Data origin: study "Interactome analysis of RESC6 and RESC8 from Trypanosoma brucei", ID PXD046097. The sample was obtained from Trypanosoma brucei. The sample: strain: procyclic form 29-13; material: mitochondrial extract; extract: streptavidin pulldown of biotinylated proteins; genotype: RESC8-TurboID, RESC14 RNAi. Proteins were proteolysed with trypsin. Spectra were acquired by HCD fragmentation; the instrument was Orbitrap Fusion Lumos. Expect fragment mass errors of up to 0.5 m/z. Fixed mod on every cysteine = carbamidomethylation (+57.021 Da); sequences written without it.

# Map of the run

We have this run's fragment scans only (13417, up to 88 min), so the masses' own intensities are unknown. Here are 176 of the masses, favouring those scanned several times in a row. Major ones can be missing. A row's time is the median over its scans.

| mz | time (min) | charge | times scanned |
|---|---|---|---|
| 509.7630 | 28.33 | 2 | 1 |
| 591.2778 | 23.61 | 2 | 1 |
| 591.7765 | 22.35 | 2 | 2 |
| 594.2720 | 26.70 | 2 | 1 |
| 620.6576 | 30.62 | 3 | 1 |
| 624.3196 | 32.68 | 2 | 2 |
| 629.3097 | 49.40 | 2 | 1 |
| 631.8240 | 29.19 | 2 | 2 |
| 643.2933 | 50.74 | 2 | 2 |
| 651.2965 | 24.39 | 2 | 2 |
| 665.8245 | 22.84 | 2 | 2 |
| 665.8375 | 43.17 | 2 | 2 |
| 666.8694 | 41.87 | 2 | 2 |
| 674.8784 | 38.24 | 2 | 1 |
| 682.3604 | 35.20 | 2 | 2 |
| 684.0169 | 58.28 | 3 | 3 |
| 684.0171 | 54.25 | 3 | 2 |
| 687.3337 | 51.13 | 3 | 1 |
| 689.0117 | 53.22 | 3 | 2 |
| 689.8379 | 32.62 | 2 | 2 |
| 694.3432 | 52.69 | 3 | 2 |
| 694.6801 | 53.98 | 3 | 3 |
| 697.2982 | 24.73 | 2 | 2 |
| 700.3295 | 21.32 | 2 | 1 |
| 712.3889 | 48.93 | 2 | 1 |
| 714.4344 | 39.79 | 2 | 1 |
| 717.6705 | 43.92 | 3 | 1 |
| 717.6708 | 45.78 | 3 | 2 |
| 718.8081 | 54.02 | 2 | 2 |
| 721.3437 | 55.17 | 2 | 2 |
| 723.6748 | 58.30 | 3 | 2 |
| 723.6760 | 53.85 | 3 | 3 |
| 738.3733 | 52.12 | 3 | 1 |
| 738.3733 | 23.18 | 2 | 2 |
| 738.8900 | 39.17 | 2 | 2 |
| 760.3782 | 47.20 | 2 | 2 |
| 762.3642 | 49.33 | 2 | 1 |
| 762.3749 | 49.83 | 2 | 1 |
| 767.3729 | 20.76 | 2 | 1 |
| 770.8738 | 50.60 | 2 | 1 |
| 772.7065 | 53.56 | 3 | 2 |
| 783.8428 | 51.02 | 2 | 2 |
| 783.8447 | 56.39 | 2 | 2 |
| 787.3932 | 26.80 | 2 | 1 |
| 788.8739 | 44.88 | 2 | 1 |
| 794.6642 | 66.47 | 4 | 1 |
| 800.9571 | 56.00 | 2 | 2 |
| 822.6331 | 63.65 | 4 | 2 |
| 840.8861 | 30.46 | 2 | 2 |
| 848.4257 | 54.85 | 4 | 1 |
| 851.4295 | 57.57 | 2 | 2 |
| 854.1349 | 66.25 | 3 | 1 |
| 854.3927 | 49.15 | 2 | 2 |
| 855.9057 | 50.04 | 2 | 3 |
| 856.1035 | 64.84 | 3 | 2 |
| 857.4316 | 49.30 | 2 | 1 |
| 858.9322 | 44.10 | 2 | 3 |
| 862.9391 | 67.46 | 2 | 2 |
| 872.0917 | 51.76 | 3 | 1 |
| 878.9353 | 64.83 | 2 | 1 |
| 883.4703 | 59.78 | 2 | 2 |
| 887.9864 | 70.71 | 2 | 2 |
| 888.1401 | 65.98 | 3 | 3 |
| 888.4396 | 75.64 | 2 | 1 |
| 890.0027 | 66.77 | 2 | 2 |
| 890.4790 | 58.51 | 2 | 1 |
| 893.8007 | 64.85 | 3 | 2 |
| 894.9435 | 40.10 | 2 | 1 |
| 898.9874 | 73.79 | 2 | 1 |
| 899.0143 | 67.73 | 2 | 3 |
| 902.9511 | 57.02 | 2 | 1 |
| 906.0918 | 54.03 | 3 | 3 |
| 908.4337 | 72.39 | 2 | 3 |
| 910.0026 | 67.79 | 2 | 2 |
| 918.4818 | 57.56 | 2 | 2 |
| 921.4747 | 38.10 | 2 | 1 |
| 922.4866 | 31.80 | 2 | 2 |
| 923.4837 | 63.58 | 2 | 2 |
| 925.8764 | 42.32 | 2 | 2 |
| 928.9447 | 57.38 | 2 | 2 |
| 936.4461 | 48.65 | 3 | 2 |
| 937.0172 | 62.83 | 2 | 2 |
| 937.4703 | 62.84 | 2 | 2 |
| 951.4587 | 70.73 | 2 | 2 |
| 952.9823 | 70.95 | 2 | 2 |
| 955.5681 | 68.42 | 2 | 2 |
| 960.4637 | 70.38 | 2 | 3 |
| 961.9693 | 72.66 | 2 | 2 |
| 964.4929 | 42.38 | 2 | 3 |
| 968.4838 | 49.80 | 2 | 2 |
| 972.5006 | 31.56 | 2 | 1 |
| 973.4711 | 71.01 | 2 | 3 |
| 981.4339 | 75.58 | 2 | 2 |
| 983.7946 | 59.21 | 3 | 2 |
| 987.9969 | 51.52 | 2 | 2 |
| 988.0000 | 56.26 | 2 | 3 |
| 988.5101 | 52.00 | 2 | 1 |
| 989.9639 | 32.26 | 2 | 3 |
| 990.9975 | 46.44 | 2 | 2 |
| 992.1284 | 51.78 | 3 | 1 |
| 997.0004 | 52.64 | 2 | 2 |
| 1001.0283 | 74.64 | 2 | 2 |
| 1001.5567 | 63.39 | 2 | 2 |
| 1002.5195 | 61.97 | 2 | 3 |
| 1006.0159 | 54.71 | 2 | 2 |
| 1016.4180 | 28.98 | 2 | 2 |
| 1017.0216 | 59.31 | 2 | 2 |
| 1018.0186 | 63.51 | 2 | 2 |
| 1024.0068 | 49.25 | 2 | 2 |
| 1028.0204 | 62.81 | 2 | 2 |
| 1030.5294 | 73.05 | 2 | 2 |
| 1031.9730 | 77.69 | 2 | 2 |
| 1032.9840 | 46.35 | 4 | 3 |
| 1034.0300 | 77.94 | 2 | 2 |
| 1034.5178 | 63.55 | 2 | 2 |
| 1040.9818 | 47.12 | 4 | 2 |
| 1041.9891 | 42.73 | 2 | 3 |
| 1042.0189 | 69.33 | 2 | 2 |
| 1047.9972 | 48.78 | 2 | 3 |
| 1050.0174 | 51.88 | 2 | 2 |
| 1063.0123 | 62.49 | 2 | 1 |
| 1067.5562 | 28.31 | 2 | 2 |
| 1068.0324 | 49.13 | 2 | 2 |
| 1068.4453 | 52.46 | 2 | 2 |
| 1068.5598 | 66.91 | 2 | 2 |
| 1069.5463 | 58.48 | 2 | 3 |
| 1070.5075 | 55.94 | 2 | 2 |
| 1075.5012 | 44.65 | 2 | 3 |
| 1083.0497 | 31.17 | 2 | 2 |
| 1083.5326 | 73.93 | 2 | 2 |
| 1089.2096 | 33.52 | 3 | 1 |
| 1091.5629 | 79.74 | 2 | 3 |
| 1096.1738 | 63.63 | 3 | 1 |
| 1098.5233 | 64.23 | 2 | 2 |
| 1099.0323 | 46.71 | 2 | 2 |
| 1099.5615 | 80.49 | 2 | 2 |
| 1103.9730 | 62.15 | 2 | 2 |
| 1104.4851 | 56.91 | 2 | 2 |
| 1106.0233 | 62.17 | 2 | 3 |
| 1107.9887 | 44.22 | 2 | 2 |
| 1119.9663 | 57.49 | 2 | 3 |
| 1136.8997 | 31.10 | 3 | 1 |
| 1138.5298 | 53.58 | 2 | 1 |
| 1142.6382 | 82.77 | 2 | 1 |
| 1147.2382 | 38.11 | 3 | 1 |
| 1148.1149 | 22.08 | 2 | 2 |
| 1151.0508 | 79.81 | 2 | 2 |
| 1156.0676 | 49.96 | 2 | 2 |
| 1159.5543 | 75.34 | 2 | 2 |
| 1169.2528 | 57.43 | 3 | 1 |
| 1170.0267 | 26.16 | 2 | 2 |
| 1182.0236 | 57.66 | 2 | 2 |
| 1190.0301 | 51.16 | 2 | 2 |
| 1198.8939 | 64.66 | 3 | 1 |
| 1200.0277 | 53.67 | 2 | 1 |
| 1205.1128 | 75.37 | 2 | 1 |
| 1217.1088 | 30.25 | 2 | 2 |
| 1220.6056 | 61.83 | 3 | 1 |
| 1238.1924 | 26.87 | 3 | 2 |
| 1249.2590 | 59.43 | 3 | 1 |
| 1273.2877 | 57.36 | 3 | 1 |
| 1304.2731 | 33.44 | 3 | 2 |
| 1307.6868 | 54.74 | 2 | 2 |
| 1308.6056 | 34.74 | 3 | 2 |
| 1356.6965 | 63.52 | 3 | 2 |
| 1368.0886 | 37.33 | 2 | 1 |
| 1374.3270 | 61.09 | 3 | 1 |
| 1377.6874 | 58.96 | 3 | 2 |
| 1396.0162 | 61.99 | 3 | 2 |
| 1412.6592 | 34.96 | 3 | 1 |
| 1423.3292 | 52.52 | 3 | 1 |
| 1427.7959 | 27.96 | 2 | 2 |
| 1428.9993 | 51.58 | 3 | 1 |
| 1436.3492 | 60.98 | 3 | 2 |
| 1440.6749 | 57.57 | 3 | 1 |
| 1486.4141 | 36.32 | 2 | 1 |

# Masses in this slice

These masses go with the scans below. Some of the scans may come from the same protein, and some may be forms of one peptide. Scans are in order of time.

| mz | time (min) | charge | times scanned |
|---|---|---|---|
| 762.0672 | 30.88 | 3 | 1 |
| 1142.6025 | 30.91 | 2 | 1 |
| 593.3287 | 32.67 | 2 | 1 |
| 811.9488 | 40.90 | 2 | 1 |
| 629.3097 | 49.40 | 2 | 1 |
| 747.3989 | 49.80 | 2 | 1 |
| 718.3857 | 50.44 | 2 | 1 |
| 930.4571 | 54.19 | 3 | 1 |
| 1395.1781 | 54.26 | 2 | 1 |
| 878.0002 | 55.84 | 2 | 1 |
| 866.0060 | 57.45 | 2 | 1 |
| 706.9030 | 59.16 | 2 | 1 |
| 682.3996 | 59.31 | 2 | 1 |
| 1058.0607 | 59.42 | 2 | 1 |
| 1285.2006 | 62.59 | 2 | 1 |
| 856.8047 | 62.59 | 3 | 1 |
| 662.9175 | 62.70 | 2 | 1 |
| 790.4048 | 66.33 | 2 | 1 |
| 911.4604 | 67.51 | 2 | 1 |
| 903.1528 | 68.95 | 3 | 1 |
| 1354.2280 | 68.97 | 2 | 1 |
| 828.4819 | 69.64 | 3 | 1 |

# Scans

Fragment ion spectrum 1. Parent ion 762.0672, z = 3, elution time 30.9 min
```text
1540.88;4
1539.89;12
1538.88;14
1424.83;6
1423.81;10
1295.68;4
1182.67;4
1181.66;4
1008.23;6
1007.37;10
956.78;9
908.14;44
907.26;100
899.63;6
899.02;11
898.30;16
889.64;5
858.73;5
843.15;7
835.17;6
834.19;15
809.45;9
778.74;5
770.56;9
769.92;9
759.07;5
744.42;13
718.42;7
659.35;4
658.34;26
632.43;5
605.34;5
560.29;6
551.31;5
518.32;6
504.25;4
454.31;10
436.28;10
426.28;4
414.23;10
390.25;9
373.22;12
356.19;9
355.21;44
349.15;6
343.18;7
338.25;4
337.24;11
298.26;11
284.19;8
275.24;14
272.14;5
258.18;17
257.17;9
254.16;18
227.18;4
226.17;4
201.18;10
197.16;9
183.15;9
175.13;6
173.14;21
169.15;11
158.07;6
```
Labelled peaks: y2 275.24, y3 390.25, y4 518.32, y5 632.43, y15²⁺ 858.73, y16²⁺ 907.26, y16³⁺ 605.34, y17²⁺ 956.78, y18²⁺ 1007.37, b2 173.14, b3 272.14, b4 373.22, y2-H2O 257.17, y2-NH3 258.18, y6-NH3 744.42, b3-H2O 254.16, b4-H2O 355.21, b5-H2O 454.31, b6-H2O 551.31, b4-H2O 13C 356.19
Top candidate: ATVTVPVTPVRGSEEENKDQK (99%)

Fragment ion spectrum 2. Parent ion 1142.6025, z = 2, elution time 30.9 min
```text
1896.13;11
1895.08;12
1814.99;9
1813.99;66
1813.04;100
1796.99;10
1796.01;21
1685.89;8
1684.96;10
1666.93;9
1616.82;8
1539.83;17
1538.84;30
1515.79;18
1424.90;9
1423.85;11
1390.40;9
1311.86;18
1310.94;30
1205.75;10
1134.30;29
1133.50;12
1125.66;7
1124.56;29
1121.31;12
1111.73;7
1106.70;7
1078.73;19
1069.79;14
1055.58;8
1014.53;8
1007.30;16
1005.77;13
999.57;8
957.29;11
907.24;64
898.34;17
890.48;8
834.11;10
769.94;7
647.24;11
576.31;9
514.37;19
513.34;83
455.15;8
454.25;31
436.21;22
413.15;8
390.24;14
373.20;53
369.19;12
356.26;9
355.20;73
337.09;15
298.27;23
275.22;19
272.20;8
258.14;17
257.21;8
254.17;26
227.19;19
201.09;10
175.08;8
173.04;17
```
Same neutral mass as scan 1, at another charge and at about the same time. Recurring here: scan 1's b2, b3, b4, y2, y3, y16²⁺ and y18²⁺.
Labelled peaks: y2 275.22, y3 390.24, y7 890.48, y9 1106.70, y13 1515.79, y14 1616.82, y16 1813.04, y16²⁺ 907.24, y18²⁺ 1007.30, b2 173.04, b3 272.20, b4 373.20, b18 1895.08, b19²⁺ 1005.77, b20²⁺ 1069.79, y2-H2O 257.21, y2-NH3 258.14, y16-NH3 1796.01, b3-H2O 254.17, b4-H2O 355.20, b5-H2O 454.25, prec-H2O²⁺ 1133.50, b4-H2O 13C 356.26, b5-H2O 13C 455.15, y16-NH3 13C 1796.99, y16 13C 1813.99, b18 13C 1896.13
Top candidate: ATVTVPVTPVRGSEEENKDQK (99%)

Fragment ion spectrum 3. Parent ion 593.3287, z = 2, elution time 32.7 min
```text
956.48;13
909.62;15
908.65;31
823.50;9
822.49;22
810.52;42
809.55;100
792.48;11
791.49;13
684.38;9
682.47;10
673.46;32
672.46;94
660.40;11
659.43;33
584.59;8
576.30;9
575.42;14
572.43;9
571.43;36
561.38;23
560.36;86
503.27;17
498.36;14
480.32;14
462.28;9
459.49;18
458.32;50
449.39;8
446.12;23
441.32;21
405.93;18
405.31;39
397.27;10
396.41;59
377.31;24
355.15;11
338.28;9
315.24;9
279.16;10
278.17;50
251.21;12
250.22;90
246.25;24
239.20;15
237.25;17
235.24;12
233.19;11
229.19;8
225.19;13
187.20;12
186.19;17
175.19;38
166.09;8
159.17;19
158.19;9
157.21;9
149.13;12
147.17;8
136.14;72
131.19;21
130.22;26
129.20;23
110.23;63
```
Labelled peaks: y1 175.19, y4 458.32, y5 571.43, y6 672.46, y7 809.55, y7²⁺ 405.31, y8 908.65, b2 278.17, b3 377.31, y1-H2O 157.21, y1-NH3 158.19, y4-NH3 441.32, y7-H2O 791.49, a2 250.22, prec-H2O²⁺ 584.59, H immonium 110.23, Y immonium 136.14, y4 13C 459.49, y5 13C 572.43, y6 13C 673.46, y7 13C 810.52, y8 13C 909.62
Top candidate: NYVHTLPSVR (99%)

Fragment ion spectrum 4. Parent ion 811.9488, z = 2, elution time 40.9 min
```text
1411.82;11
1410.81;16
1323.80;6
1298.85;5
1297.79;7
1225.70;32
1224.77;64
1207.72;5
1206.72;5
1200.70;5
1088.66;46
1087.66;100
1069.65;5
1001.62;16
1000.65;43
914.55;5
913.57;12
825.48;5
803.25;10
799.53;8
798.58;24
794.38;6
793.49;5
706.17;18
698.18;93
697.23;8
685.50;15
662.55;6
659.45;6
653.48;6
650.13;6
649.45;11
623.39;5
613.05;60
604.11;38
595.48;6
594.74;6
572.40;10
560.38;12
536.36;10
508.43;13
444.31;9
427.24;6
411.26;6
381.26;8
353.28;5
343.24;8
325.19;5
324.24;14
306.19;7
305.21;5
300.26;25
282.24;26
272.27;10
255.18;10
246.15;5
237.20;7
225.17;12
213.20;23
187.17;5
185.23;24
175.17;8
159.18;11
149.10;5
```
Labelled peaks: y1 175.17, y3 343.24, y4 444.31, y5 572.40, y6 685.50, y7 798.58, y8 913.57, y9 1000.65, y10 1087.66, y11 1224.77, y11²⁺ 613.05, y12²⁺ 662.55, y13 1410.81, y13²⁺ 706.17, b2 213.20, b3 300.26, b5 536.36, b6 623.39, b8 825.48, y2-NH3 255.18, y4-NH3 427.24, y10-H2O 1069.65, y11-H2O 1206.72, y11-NH3 1207.72, y11-H2O²⁺ 604.11, y12-H2O²⁺ 653.48, b3-H2O 282.24, b4-H2O 381.26, a2 185.23, a5 508.43, a6 595.48, y2 or a3 272.27, prec-H2O²⁺ 803.25, y7 13C 799.53, y8 13C 914.55, y9 13C 1001.62, y10 13C 1088.66, y11 13C 1225.70, y13 13C 1411.82
Top candidate: LVSVHSSDILQTAPR (99%)

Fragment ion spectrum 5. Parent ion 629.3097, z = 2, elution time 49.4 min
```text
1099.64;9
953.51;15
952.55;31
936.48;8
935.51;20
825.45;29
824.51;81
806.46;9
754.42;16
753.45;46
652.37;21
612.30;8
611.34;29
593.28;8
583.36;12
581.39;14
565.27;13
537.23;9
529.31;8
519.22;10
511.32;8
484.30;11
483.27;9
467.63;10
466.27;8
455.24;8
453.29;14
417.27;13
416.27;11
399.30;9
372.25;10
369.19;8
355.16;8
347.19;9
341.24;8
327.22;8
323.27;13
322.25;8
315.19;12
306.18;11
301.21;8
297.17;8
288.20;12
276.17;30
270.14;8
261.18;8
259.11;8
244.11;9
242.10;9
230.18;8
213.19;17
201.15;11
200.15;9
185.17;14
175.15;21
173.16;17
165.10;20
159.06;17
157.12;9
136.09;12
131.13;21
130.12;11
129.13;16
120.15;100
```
Labelled peaks: y1 175.15, y2 322.25, y3 453.29, y4 581.39, y5 652.37, y6 753.45, y7 824.51, y8 952.55, y9 1099.64, b2 159.06, b3 306.18, y1-H2O 157.12, y7-H2O 806.46, y8-NH3 935.51, b3-H2O 288.20, b4-H2O 416.27, b4-NH3 417.27, a2 131.13, F immonium 120.15, y6 13C 754.42, y7 13C 825.45, y8 13C 953.51
Top candidate: SAFQATAQMFR (99%)

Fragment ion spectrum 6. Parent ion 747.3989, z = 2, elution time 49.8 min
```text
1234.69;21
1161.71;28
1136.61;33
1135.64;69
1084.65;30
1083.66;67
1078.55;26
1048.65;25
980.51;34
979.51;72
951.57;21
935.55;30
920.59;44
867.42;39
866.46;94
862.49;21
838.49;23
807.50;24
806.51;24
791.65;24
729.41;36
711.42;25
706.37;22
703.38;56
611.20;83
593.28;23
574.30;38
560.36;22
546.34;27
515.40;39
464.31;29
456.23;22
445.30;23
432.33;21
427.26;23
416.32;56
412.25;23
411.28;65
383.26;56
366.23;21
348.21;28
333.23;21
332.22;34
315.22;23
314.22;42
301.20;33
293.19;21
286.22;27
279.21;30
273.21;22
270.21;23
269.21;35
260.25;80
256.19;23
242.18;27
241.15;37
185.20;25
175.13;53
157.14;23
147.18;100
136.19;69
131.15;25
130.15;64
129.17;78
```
Labelled peaks: y1 147.18, y2 260.25, y4 416.32, y5 515.40, y7 791.65, y8 920.59, y9 1083.66, y10²⁺ 611.20, b4 411.28, b5 574.30, b6 703.38, b7 866.46, b8 979.51, b9 1078.55, b10 1135.64, b11 1234.69, y1-H2O 129.17, b3-H2O 256.19, a4 383.26, a5 546.34, Y immonium 136.19, b4 13C 412.25, b7 13C 867.42, b8 13C 980.51, y9 13C 1084.65, b10 13C 1136.61
Top candidate: AAMHYEYIVGVIK (99%)

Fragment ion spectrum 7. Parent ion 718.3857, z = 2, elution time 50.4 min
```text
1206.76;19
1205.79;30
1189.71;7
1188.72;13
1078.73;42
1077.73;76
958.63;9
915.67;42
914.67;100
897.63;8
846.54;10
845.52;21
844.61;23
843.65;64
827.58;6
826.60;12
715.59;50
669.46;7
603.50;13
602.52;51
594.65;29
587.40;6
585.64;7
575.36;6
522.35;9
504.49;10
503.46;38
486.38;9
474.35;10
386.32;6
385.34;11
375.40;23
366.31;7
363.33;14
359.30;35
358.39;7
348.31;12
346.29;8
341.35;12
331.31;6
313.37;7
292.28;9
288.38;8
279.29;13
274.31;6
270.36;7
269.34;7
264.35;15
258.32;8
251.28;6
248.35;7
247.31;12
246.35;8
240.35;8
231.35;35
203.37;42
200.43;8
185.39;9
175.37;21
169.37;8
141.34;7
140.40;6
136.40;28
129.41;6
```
Labelled peaks: y1 175.37, y2 288.38, y3 375.40, y4 503.46, y5 602.52, y6 715.59, y7 843.65, y8 914.67, y9 1077.73, y10 1205.79, b2 231.35, b3 359.30, b4 522.35, y4-NH3 486.38, y7-NH3 826.60, y8-NH3 897.63, y10-NH3 1188.72, y10-H2O²⁺ 594.65, b3-H2O 341.35, b5-H2O 575.36, a2 203.37, a3 331.31, y4 13C 504.49, y7-NH3 13C 827.58, y7 13C 844.61, y8 13C 915.67, y9 13C 1078.73, y10-NH3 13C 1189.71, y10 13C 1206.76
Top candidate: TEQYAQLVQSLR (99%)

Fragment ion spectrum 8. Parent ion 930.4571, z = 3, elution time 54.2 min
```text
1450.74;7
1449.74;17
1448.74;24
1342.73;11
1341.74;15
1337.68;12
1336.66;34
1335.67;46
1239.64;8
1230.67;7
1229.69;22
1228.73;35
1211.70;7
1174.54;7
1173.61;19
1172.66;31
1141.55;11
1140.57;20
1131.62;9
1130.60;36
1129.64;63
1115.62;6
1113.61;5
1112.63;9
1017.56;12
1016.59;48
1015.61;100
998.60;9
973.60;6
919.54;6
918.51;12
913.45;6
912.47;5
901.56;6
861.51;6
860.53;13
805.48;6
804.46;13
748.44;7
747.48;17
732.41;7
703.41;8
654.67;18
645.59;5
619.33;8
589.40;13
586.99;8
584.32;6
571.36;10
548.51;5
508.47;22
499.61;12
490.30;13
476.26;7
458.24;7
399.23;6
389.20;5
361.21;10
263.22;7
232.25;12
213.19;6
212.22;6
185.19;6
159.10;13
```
Labelled peaks: y2 232.25, y4 490.30, y6 703.41, y7 804.46, y8 918.51, y9 1015.61, y9²⁺ 508.47, y10 1129.64, y11 1228.73, y12 1341.74, b3 389.20, b4 476.26, b10 1115.62, b11 1172.66, b11²⁺ 586.99, b12 1335.67, b13 1448.74, y9-NH3 998.60, y10-NH3 1112.63, y11-NH3 1211.70, b2-H2O 185.19, b4-H2O 458.24, b8-NH3 912.47, y3 or a3 361.21, b5-H2O or y5-H2O 571.36, y5 or b5 589.40, W immonium 159.10, y7 13C 805.48, y8 13C 919.54, y9 13C 1016.59, y10-NH3 13C 1113.61, y10 13C 1130.60, b11 13C 1173.61, y11 13C 1229.69, b12 13C 1336.66, y12 13C 1342.73, b13 13C 1449.74
Top candidate: SDWSLKPDADGYIIVNPNTNVEEGR (99%)

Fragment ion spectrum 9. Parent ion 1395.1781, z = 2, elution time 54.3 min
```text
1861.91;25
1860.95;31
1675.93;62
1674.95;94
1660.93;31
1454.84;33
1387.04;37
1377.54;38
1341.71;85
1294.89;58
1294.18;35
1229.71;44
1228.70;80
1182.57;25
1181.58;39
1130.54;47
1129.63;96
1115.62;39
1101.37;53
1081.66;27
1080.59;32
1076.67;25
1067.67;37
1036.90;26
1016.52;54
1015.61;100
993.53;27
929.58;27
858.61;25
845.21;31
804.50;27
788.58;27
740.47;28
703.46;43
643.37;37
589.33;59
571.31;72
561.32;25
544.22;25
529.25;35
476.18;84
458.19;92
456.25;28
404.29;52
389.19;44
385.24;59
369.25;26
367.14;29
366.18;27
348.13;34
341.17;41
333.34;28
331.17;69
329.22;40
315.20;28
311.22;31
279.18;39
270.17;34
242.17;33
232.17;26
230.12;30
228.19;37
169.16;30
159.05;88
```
Same neutral mass as scan 8, at another charge and at about the same time. Recurring here: that scan's b10, y2, y6, y7, y9, y10, y11 and y12.
Labelled peaks: y2 232.17, y6 703.46, y7 804.50, y9 1015.61, y10 1129.63, y11 1228.70, y12 1341.71, y13 1454.84, y15 1674.95, y17 1860.95, y19²⁺ 1036.90, y23²⁺ 1294.18, b3 389.19, b4 476.18, b8 929.58, b10 1115.62, b15 1660.93, b18²⁺ 993.53, b4-H2O 458.19, b5-H2O 571.31, a5 561.32, y5 or b5 589.33, y20²⁺ or b20²⁺ 1101.37, W immonium 159.05, y9 13C 1016.52, y10 13C 1130.54, y11 13C 1229.71, y15 13C 1675.93, y17 13C 1861.91
Top candidate: SDWSLKPDADGYIIVNPNTNVEEGR (99%)

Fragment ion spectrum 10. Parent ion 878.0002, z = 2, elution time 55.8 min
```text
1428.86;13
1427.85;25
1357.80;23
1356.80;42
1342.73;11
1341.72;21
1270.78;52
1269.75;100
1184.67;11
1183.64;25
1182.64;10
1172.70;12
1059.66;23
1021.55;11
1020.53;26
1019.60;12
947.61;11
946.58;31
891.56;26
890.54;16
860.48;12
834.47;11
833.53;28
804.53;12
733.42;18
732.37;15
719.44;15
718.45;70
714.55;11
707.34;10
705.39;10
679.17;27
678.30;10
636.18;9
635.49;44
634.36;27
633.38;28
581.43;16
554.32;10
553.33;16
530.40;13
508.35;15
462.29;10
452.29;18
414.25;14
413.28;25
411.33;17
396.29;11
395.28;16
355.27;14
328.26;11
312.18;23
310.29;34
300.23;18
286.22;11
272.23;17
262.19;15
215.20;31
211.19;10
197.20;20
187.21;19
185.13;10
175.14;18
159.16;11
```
Labelled peaks: y1 175.14, y5 581.43, y6 718.45, y7 833.53, y8 946.58, y9 1059.66, y9²⁺ 530.40, y10 1172.70, y11 1269.75, y11²⁺ 635.49, y12 1356.80, y12²⁺ 679.17, y13 1427.85, y13²⁺ 714.55, b2 215.20, b3 328.26, b2-H2O 197.20, b3-H2O 310.29, b10-H2O 1019.60, a2 187.21, a3 300.23, y6 13C 719.44, y7 13C 834.47, y8 13C 947.61, y11 13C 1270.78, y12 13C 1357.80, y13 13C 1428.86
Top candidate: LTLASPLLLDHGSVYR (99%)

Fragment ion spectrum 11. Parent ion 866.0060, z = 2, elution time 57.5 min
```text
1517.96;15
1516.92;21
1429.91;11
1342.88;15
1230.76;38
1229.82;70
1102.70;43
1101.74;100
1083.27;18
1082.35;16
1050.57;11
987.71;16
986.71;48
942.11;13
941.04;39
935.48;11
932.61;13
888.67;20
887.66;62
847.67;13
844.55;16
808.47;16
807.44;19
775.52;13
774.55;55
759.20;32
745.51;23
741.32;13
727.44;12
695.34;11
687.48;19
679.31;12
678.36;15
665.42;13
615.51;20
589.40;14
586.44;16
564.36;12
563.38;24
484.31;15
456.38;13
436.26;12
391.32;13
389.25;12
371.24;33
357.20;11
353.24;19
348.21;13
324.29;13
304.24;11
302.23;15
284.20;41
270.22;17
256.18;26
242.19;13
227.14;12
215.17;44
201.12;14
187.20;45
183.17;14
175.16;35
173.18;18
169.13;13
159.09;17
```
Labelled peaks: y1 175.16, y5 586.44, y6 687.48, y7 774.55, y8 887.66, y9 986.71, y10 1101.74, y11 1229.82, y11²⁺ 615.51, y12 1342.88, y13 1429.91, y14 1516.92, y14²⁺ 759.20, b2 215.17, b3 302.23, b4 389.25, b7 745.51, b8 844.55, y2-H2O 270.22, b3-H2O 284.20, b4-H2O 371.24, b5-H2O 484.31, b7-H2O 727.44, a2 187.20, y7 13C 775.52, y8 13C 888.67, y9 13C 987.71, y10 13C 1102.70, y11 13C 1230.76, y14 13C 1517.96
Top candidate: TLSSLKDVLSTGQILR (99%)

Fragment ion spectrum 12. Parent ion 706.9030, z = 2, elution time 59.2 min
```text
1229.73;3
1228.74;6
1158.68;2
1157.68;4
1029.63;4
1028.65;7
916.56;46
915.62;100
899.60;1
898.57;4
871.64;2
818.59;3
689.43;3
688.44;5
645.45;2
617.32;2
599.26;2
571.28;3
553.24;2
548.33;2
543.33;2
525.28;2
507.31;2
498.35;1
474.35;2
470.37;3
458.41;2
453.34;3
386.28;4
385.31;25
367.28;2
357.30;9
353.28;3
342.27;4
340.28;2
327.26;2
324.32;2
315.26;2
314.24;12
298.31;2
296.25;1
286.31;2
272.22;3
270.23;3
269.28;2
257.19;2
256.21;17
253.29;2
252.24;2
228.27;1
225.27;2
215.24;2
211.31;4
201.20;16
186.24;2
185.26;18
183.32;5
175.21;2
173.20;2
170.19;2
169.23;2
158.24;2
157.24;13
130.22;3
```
Labelled peaks: y1 175.21, y4 507.31, y6²⁺ 353.28, y7 818.59, y8 915.62, y9 1028.65, y10 1157.68, y11 1228.74, b2 185.26, b3 256.21, b4 385.31, y2-NH3 215.24, y6-NH3 688.44, y8-NH3 898.57, a2 157.24, a4 357.30, a5 470.37, b4 13C 386.28, y6-NH3 13C 689.43, y8-NH3 13C 899.60, y8 13C 916.56, y9 13C 1029.63, y10 13C 1158.68, y11 13C 1229.73
Top candidate: AIAEIPLPTQFGR (99%)

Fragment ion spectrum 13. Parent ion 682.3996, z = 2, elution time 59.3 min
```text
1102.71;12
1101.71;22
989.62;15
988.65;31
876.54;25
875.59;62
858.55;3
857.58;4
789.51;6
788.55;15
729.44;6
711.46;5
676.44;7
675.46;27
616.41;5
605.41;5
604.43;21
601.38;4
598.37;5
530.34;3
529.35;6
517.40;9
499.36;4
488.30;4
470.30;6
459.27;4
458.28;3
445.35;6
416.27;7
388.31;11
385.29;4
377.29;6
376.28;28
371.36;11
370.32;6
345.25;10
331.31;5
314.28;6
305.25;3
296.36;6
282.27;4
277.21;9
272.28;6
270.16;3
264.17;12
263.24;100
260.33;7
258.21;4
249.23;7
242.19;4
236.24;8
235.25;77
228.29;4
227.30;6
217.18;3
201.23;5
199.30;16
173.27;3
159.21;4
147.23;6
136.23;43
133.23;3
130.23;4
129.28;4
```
Labelled peaks: y1 147.23, y2 260.33, y3 388.31, y4 517.40, y5 604.43, y6 675.46, y7 788.55, y8 875.59, y9 988.65, y10 1101.71, b2 263.24, b3 376.28, y1-H2O 129.28, y1-NH3 130.23, y2-H2O 242.19, y3-H2O 370.32, y3-NH3 371.36, y4-H2O 499.36, y8-H2O 857.58, a2 235.25, Y immonium 136.23, b3 13C 377.29, y5 13C 605.41, y6 13C 676.44, y7 13C 789.51, y8 13C 876.54, y9 13C 989.62, y10 13C 1102.71
Top candidate: VYLISLASEQLK (99%)

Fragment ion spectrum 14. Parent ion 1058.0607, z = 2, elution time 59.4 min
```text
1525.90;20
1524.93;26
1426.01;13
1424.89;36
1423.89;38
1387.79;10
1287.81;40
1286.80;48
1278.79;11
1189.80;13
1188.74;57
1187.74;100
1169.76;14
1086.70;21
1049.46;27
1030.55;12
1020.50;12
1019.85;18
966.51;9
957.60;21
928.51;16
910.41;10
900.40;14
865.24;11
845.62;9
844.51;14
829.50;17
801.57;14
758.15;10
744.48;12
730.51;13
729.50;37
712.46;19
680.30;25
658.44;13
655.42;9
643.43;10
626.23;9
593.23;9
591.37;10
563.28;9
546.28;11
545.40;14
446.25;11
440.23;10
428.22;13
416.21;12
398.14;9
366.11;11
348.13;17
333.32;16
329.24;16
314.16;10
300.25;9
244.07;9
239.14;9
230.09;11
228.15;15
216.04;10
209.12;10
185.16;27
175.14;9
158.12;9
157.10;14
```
Labelled peaks: y1 175.14, y3 333.32, y4 446.25, y5 545.40, y6 658.44, y7 729.50, y9 957.60, y10 1086.70, y11 1187.74, y12 1286.80, y13 1423.89, y14 1524.93, b2 185.16, b3 314.16, b4 428.22, b5 591.37, b7 829.50, b8 928.51, y2-H2O 228.15, y11-H2O 1169.76, a5 563.28, y1-H2O or a2 157.10, y13²⁺ or y7-NH3 712.46, y8 or y15²⁺ 844.51, y7 13C 730.51, y11 13C 1188.74, y12 13C 1287.81, y13 13C 1424.89, y14 13C 1525.90
Top candidate: AIENYTHVTELDALVLSAR (99%)

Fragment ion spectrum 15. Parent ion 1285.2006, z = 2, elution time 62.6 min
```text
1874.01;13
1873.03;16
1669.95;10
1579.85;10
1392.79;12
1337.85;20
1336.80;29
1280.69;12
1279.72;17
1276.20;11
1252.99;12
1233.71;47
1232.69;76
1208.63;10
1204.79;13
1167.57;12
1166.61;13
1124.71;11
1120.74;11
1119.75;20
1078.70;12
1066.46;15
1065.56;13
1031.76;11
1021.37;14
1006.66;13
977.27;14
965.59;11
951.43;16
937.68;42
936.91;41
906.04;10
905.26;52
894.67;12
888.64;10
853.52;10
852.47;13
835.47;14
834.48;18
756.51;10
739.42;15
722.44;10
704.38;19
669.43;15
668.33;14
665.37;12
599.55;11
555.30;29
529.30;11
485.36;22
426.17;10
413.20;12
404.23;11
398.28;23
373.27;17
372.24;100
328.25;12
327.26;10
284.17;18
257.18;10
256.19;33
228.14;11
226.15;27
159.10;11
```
Labelled peaks: y3 372.24, y4 485.36, y11 1124.71, y13 1336.80, y18²⁺ 936.91, b4 398.28, b5 529.30, b8 834.48, b10 1006.66, b11 1119.75, b12 1232.69, b13²⁺ 665.37, y6 or a7 669.43, y3 13C 373.27, b11 13C 1120.74, b12 13C 1233.71, y13 13C 1337.85
Top candidate: VVAQMPAHGDLIPDGGVEIALLPQK picked at isotope +1 (99%)

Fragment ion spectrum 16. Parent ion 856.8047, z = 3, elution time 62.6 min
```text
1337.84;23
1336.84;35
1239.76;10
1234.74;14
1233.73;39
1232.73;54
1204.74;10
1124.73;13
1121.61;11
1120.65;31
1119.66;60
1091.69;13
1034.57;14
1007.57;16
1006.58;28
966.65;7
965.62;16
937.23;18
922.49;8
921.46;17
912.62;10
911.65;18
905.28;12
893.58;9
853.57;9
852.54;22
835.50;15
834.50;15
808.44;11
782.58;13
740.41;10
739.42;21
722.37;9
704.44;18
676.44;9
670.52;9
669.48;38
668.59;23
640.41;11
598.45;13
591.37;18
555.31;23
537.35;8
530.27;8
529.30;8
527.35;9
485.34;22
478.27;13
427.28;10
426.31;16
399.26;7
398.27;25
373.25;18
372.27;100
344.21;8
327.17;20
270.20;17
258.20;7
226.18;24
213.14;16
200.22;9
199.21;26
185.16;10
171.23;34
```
Labelled peaks: y3 372.27, y4 485.34, y5 598.45, y6 669.48, y7 782.58, y8 911.65, y11 1124.73, y12 1239.76, y13 1336.84, b2 199.21, b3 270.20, b4 398.27, b5 529.30, b8 834.50, b10 1006.58, b11 1119.66, b12 1232.73, y2-NH3 258.20, y8-H2O 893.58, a2 171.23, y3 13C 373.25, b4 13C 399.26, y6 13C 670.52, y8 13C 912.62, b10 13C 1007.57, b11 13C 1120.65, b12 13C 1233.73, y13 13C 1337.84
Top candidate: VVAQMPAHGDLIPDGGVEIALLPQK (99%)

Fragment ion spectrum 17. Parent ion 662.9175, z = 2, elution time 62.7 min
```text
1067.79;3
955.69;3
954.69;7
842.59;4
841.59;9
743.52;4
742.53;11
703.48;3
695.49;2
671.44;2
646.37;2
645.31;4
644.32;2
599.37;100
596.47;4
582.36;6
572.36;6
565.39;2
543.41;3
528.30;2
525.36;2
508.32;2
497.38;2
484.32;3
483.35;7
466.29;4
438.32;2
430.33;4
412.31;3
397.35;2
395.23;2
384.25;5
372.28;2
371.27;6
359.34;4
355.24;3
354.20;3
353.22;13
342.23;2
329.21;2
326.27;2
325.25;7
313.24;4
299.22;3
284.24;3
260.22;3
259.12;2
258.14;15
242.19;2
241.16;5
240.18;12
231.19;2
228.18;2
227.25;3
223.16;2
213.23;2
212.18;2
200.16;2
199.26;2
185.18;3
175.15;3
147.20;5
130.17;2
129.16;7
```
Labelled peaks: y1 147.20, y2 260.22, y3 359.34, y4 430.33, y5 543.41, y6 671.44, y7 742.53, y8 841.59, y9 954.69, y10 1067.79, b2 258.14, b3 371.27, b4 484.32, y1-H2O 129.16, y4-H2O 412.31, b2-H2O 240.18, b3-H2O 353.22, b4-H2O 466.29, b5-H2O 565.39, b3 13C 372.28, y7 13C 743.52, y8 13C 842.59, y9 13C 955.69
Top candidate: EQILVAQLAVLK (99%)

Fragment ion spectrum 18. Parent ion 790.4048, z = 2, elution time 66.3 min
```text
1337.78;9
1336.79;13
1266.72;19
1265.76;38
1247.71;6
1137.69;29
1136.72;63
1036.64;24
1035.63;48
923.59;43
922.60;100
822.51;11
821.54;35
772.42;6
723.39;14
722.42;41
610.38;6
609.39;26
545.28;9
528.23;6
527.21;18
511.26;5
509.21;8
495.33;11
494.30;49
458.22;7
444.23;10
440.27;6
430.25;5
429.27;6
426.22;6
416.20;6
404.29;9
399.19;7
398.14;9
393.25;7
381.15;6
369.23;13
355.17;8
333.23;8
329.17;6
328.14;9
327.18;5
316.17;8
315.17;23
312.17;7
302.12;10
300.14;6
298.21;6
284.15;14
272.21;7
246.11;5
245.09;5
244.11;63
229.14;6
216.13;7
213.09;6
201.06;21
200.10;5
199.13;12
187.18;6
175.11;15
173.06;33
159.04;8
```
Labelled peaks: y1 175.11, y2 246.11, y3 393.25, y4 494.30, y5 609.39, y6 722.42, y7 821.54, y8 922.60, y9 1035.63, y10 1136.72, y11 1265.76, y12 1336.79, b2 173.06, b3 244.11, b4 315.17, b5 444.23, b6 545.28, y2-NH3 229.14, y11-H2O 1247.71, b5-H2O 426.22, b6-H2O 527.21, a3 216.13, a5 416.20, y4 13C 495.33, y5 13C 610.38, y6 13C 723.39, y7 13C 822.51, y8 13C 923.59, y9 13C 1036.64, y10 13C 1137.69, y11 13C 1266.72, y12 13C 1337.78
Top candidate: DGAAETITVLDTFAR (99%)

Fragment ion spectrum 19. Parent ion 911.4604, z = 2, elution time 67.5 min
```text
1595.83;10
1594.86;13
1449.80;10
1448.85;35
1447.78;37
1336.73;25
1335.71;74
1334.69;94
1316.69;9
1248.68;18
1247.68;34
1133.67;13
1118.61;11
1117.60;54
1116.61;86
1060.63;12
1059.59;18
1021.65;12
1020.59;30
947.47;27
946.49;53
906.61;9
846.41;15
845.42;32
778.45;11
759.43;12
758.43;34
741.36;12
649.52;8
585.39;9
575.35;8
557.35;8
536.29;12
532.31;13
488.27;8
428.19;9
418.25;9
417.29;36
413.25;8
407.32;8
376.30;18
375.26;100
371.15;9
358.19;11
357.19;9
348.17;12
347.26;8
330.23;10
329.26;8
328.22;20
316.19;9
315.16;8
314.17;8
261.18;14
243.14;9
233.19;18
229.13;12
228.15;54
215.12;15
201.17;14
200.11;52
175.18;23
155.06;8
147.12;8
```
Labelled peaks: y1 175.18, y3 417.29, y4 532.31, y6 758.43, y7 845.42, y8 946.49, y9 1059.59, y10 1116.61, y11 1247.68, y12 1334.69, y13 1447.78, y14 1594.86, b2 228.15, b3 375.26, b4 488.27, b5 575.35, y6-NH3 741.36, y12-H2O 1316.69, b3-H2O 357.19, b3-NH3 358.19, b5-H2O 557.35, a2 200.11, a3 347.26, a11 1133.67, b3 13C 376.30, y3 13C 418.25, y6 13C 759.43, y7 13C 846.41, y8 13C 947.47, y9 13C 1060.63, y10 13C 1117.60, y11 13C 1248.68, y12 13C 1335.71, y13 13C 1448.85, y14 13C 1595.83
Top candidate: NLFISMGLTSPEDLER (99%)

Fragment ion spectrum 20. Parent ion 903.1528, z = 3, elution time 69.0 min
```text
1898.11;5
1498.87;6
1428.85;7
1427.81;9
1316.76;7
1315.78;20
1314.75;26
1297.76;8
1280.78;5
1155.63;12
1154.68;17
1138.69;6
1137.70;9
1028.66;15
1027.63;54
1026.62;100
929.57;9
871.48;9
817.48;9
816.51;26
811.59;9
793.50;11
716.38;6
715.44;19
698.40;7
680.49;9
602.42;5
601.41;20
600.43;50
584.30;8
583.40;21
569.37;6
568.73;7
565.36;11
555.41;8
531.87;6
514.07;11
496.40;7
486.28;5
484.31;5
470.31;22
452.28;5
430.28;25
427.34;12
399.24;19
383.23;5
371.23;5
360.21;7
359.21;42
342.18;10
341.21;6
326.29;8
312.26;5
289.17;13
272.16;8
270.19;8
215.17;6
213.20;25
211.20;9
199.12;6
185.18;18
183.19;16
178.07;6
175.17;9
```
Labelled peaks: y1 175.17, y3 359.21, y4 430.28, y5²⁺ 272.16, y6 600.43, y7 715.44, y8 816.51, y9 929.57, y10 1026.62, y10²⁺ 514.07, y11 1154.68, y12 1314.75, y13 1427.81, y14 1498.87, b2 213.20, b3 326.29, b4 427.34, b8 811.59, b13 1280.78, y3-H2O 341.21, y3-NH3 342.18, y11-NH3 1137.70, y12-NH3 1297.76, b5-H2O 496.40, b7-H2O 680.49, b8-H2O 793.50, a2 185.18, a5 486.28, b6-H2O or y6-NH3 583.40, y3 13C 360.21, y7 13C 716.38, y8 13C 817.48, y10 13C 1027.63, y11-NH3 13C 1138.69, y11 13C 1155.63, y12 13C 1315.78, y13 13C 1428.85
Top candidate: VLLTSSPIPTAEALCQPLTDGLAPSR (99%)

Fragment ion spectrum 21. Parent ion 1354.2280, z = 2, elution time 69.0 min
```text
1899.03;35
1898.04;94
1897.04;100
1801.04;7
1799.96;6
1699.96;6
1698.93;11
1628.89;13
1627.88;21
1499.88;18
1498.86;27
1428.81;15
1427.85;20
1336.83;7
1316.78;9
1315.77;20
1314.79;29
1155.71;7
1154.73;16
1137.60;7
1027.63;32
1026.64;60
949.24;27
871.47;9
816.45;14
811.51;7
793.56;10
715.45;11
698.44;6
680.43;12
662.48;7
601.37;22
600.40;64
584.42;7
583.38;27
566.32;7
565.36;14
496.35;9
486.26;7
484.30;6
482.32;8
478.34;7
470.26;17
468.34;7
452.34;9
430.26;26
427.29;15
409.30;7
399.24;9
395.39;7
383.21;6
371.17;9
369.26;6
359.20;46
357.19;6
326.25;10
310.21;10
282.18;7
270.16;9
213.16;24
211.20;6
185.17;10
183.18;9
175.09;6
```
Same neutral mass as scan 20, in a different charge state and at about the same time. The peaks in common include scan 20's y6, y7, y8, y10, y11, y12, y13 and y14.
Labelled peaks: y1 175.09, y3 359.20, y4 430.26, y6 600.40, y7 715.45, y8 816.45, y10 1026.64, y11 1154.73, y12 1314.79, y13 1427.85, y14 1498.86, y15 1627.88, y16 1698.93, y17 1799.96, y18 1897.04, y18²⁺ 949.24, b2 213.16, b3 326.25, b4 427.29, b6 601.37, b8 811.51, y11-NH3 1137.60, b4-H2O 409.30, b5-H2O 496.35, b7-H2O 680.43, b8-H2O 793.56, a2 185.17, a5 486.26, b6-H2O or y6-NH3 583.38, y10 13C 1027.63, y11 13C 1155.71, y12 13C 1315.77, y13 13C 1428.81, y14 13C 1499.88, y15 13C 1628.89, y16 13C 1699.96, y17 13C 1801.04, y18 13C 1898.04
Top candidate: VLLTSSPIPTAEALCQPLTDGLAPSR (99%)

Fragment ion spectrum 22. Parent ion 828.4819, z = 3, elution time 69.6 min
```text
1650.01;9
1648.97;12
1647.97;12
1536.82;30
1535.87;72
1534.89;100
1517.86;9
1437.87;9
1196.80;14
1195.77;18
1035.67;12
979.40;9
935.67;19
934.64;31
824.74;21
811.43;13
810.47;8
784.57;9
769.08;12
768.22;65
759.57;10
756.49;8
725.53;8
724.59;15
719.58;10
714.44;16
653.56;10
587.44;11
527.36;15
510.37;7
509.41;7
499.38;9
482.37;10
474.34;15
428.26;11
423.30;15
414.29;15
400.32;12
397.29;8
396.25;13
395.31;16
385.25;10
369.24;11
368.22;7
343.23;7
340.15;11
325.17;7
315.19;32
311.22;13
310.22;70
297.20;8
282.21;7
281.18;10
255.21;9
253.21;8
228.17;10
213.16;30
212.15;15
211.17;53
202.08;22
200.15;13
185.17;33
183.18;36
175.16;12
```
Labelled peaks: y1 175.16, y4 474.34, y5 587.44, y6 724.59, y8 934.64, y9 1035.67, y10 1195.77, y12 1437.87, y13 1534.89, y13²⁺ 768.22, y14 1647.97, y14²⁺ 824.74, y17²⁺ 979.40, b2 213.16, b4 414.29, b5 527.36, y13-NH3 1517.86, b5-H2O 509.41, a2 185.17, a5 499.38, y3-H2O or b7²⁺ 369.24, y12²⁺ or b7-H2O 719.58, y6 13C 725.53, y8 13C 935.67, y10 13C 1196.80, y13 13C 1535.87, y14 13C 1648.97
Top candidate: VLSNLPIVLPNQCTPLHLSVLR (99%)

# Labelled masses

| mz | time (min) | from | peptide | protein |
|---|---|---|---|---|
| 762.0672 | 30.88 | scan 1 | ATVTVPVTPVRGSEEENKDQK | Tb03.26J7.370 |
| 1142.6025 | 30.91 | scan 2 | ATVTVPVTPVRGSEEENKDQK | Tb03.26J7.370 |
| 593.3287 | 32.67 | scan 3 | NYVHTLPSVR | Tb03.26J7.370 |
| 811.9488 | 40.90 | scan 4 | LVSVHSSDILQTAPR | Tb03.26J7.370 |
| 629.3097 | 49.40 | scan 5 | SAFQATAQMFR | Tb03.26J7.370 |
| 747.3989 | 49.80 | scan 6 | AAMHYEYIVGVIK | Tb03.26J7.370 |
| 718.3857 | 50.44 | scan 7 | TEQYAQLVQSLR | Tb03.26J7.370 |
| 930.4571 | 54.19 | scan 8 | SDWSLKPDADGYIIVNPNTNVEEGR | Tb03.26J7.370 |
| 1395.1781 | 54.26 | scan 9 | SDWSLKPDADGYIIVNPNTNVEEGR | Tb03.26J7.370 |
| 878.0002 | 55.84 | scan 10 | LTLASPLLLDHGSVYR | Tb03.26J7.370 |
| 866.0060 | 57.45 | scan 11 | TLSSLKDVLSTGQILR | Uncharacterized protein (Q38A46) |
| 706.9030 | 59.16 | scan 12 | AIAEIPLPTQFGR | Tb03.26J7.370 |
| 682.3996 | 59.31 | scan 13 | VYLISLASEQLK | Uncharacterized protein (Q38A46) |
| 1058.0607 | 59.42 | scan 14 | AIENYTHVTELDALVLSAR | Tb03.26J7.370 |
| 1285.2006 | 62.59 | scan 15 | VVAQMPAHGDLIPDGGVEIALLPQK picked at isotope +1 | Uncharacterized protein (Q38A46) |
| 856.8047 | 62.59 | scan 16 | VVAQMPAHGDLIPDGGVEIALLPQK | Uncharacterized protein (Q38A46) |
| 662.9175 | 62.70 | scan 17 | EQILVAQLAVLK | Uncharacterized protein (Q38A46) |
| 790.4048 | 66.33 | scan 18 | DGAAETITVLDTFAR | Tb03.26J7.370 |
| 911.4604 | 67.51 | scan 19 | NLFISMGLTSPEDLER | Tb03.26J7.370 |
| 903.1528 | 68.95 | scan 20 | VLLTSSPIPTAEALCQPLTDGLAPSR | Tb03.26J7.370 |
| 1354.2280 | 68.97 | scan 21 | VLLTSSPIPTAEALCQPLTDGLAPSR | Tb03.26J7.370 |
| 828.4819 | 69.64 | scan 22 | VLSNLPIVLPNQCTPLHLSVLR | Uncharacterized protein (Q38A46) |

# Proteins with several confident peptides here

- Scans 1, 2, 3, 4, 5, 6, 7, 8, 9, 10, 12, 14, 18, 19, 20 and 21: 13 peptides of REH2 DRSM domain-containing protein (Tb03.26J7.370, Q580M1). These scans cover residues 133-147, 313-328, 497-515, 551-571, 694-728, 929-943, 976-988, 1200-1212, 1326-1336, 1376-1387, 1426-1441 and 1579-1604 of its 1809 residues.
- Scans 11, 13, 15, 16, 17 and 22: 5 peptides of Uncharacterized protein (Tb10.6k15.1120, Q38A46). These scans cover residues 147-171, 362-373, 407-422, 825-846 and 907-918 of its 957 residues.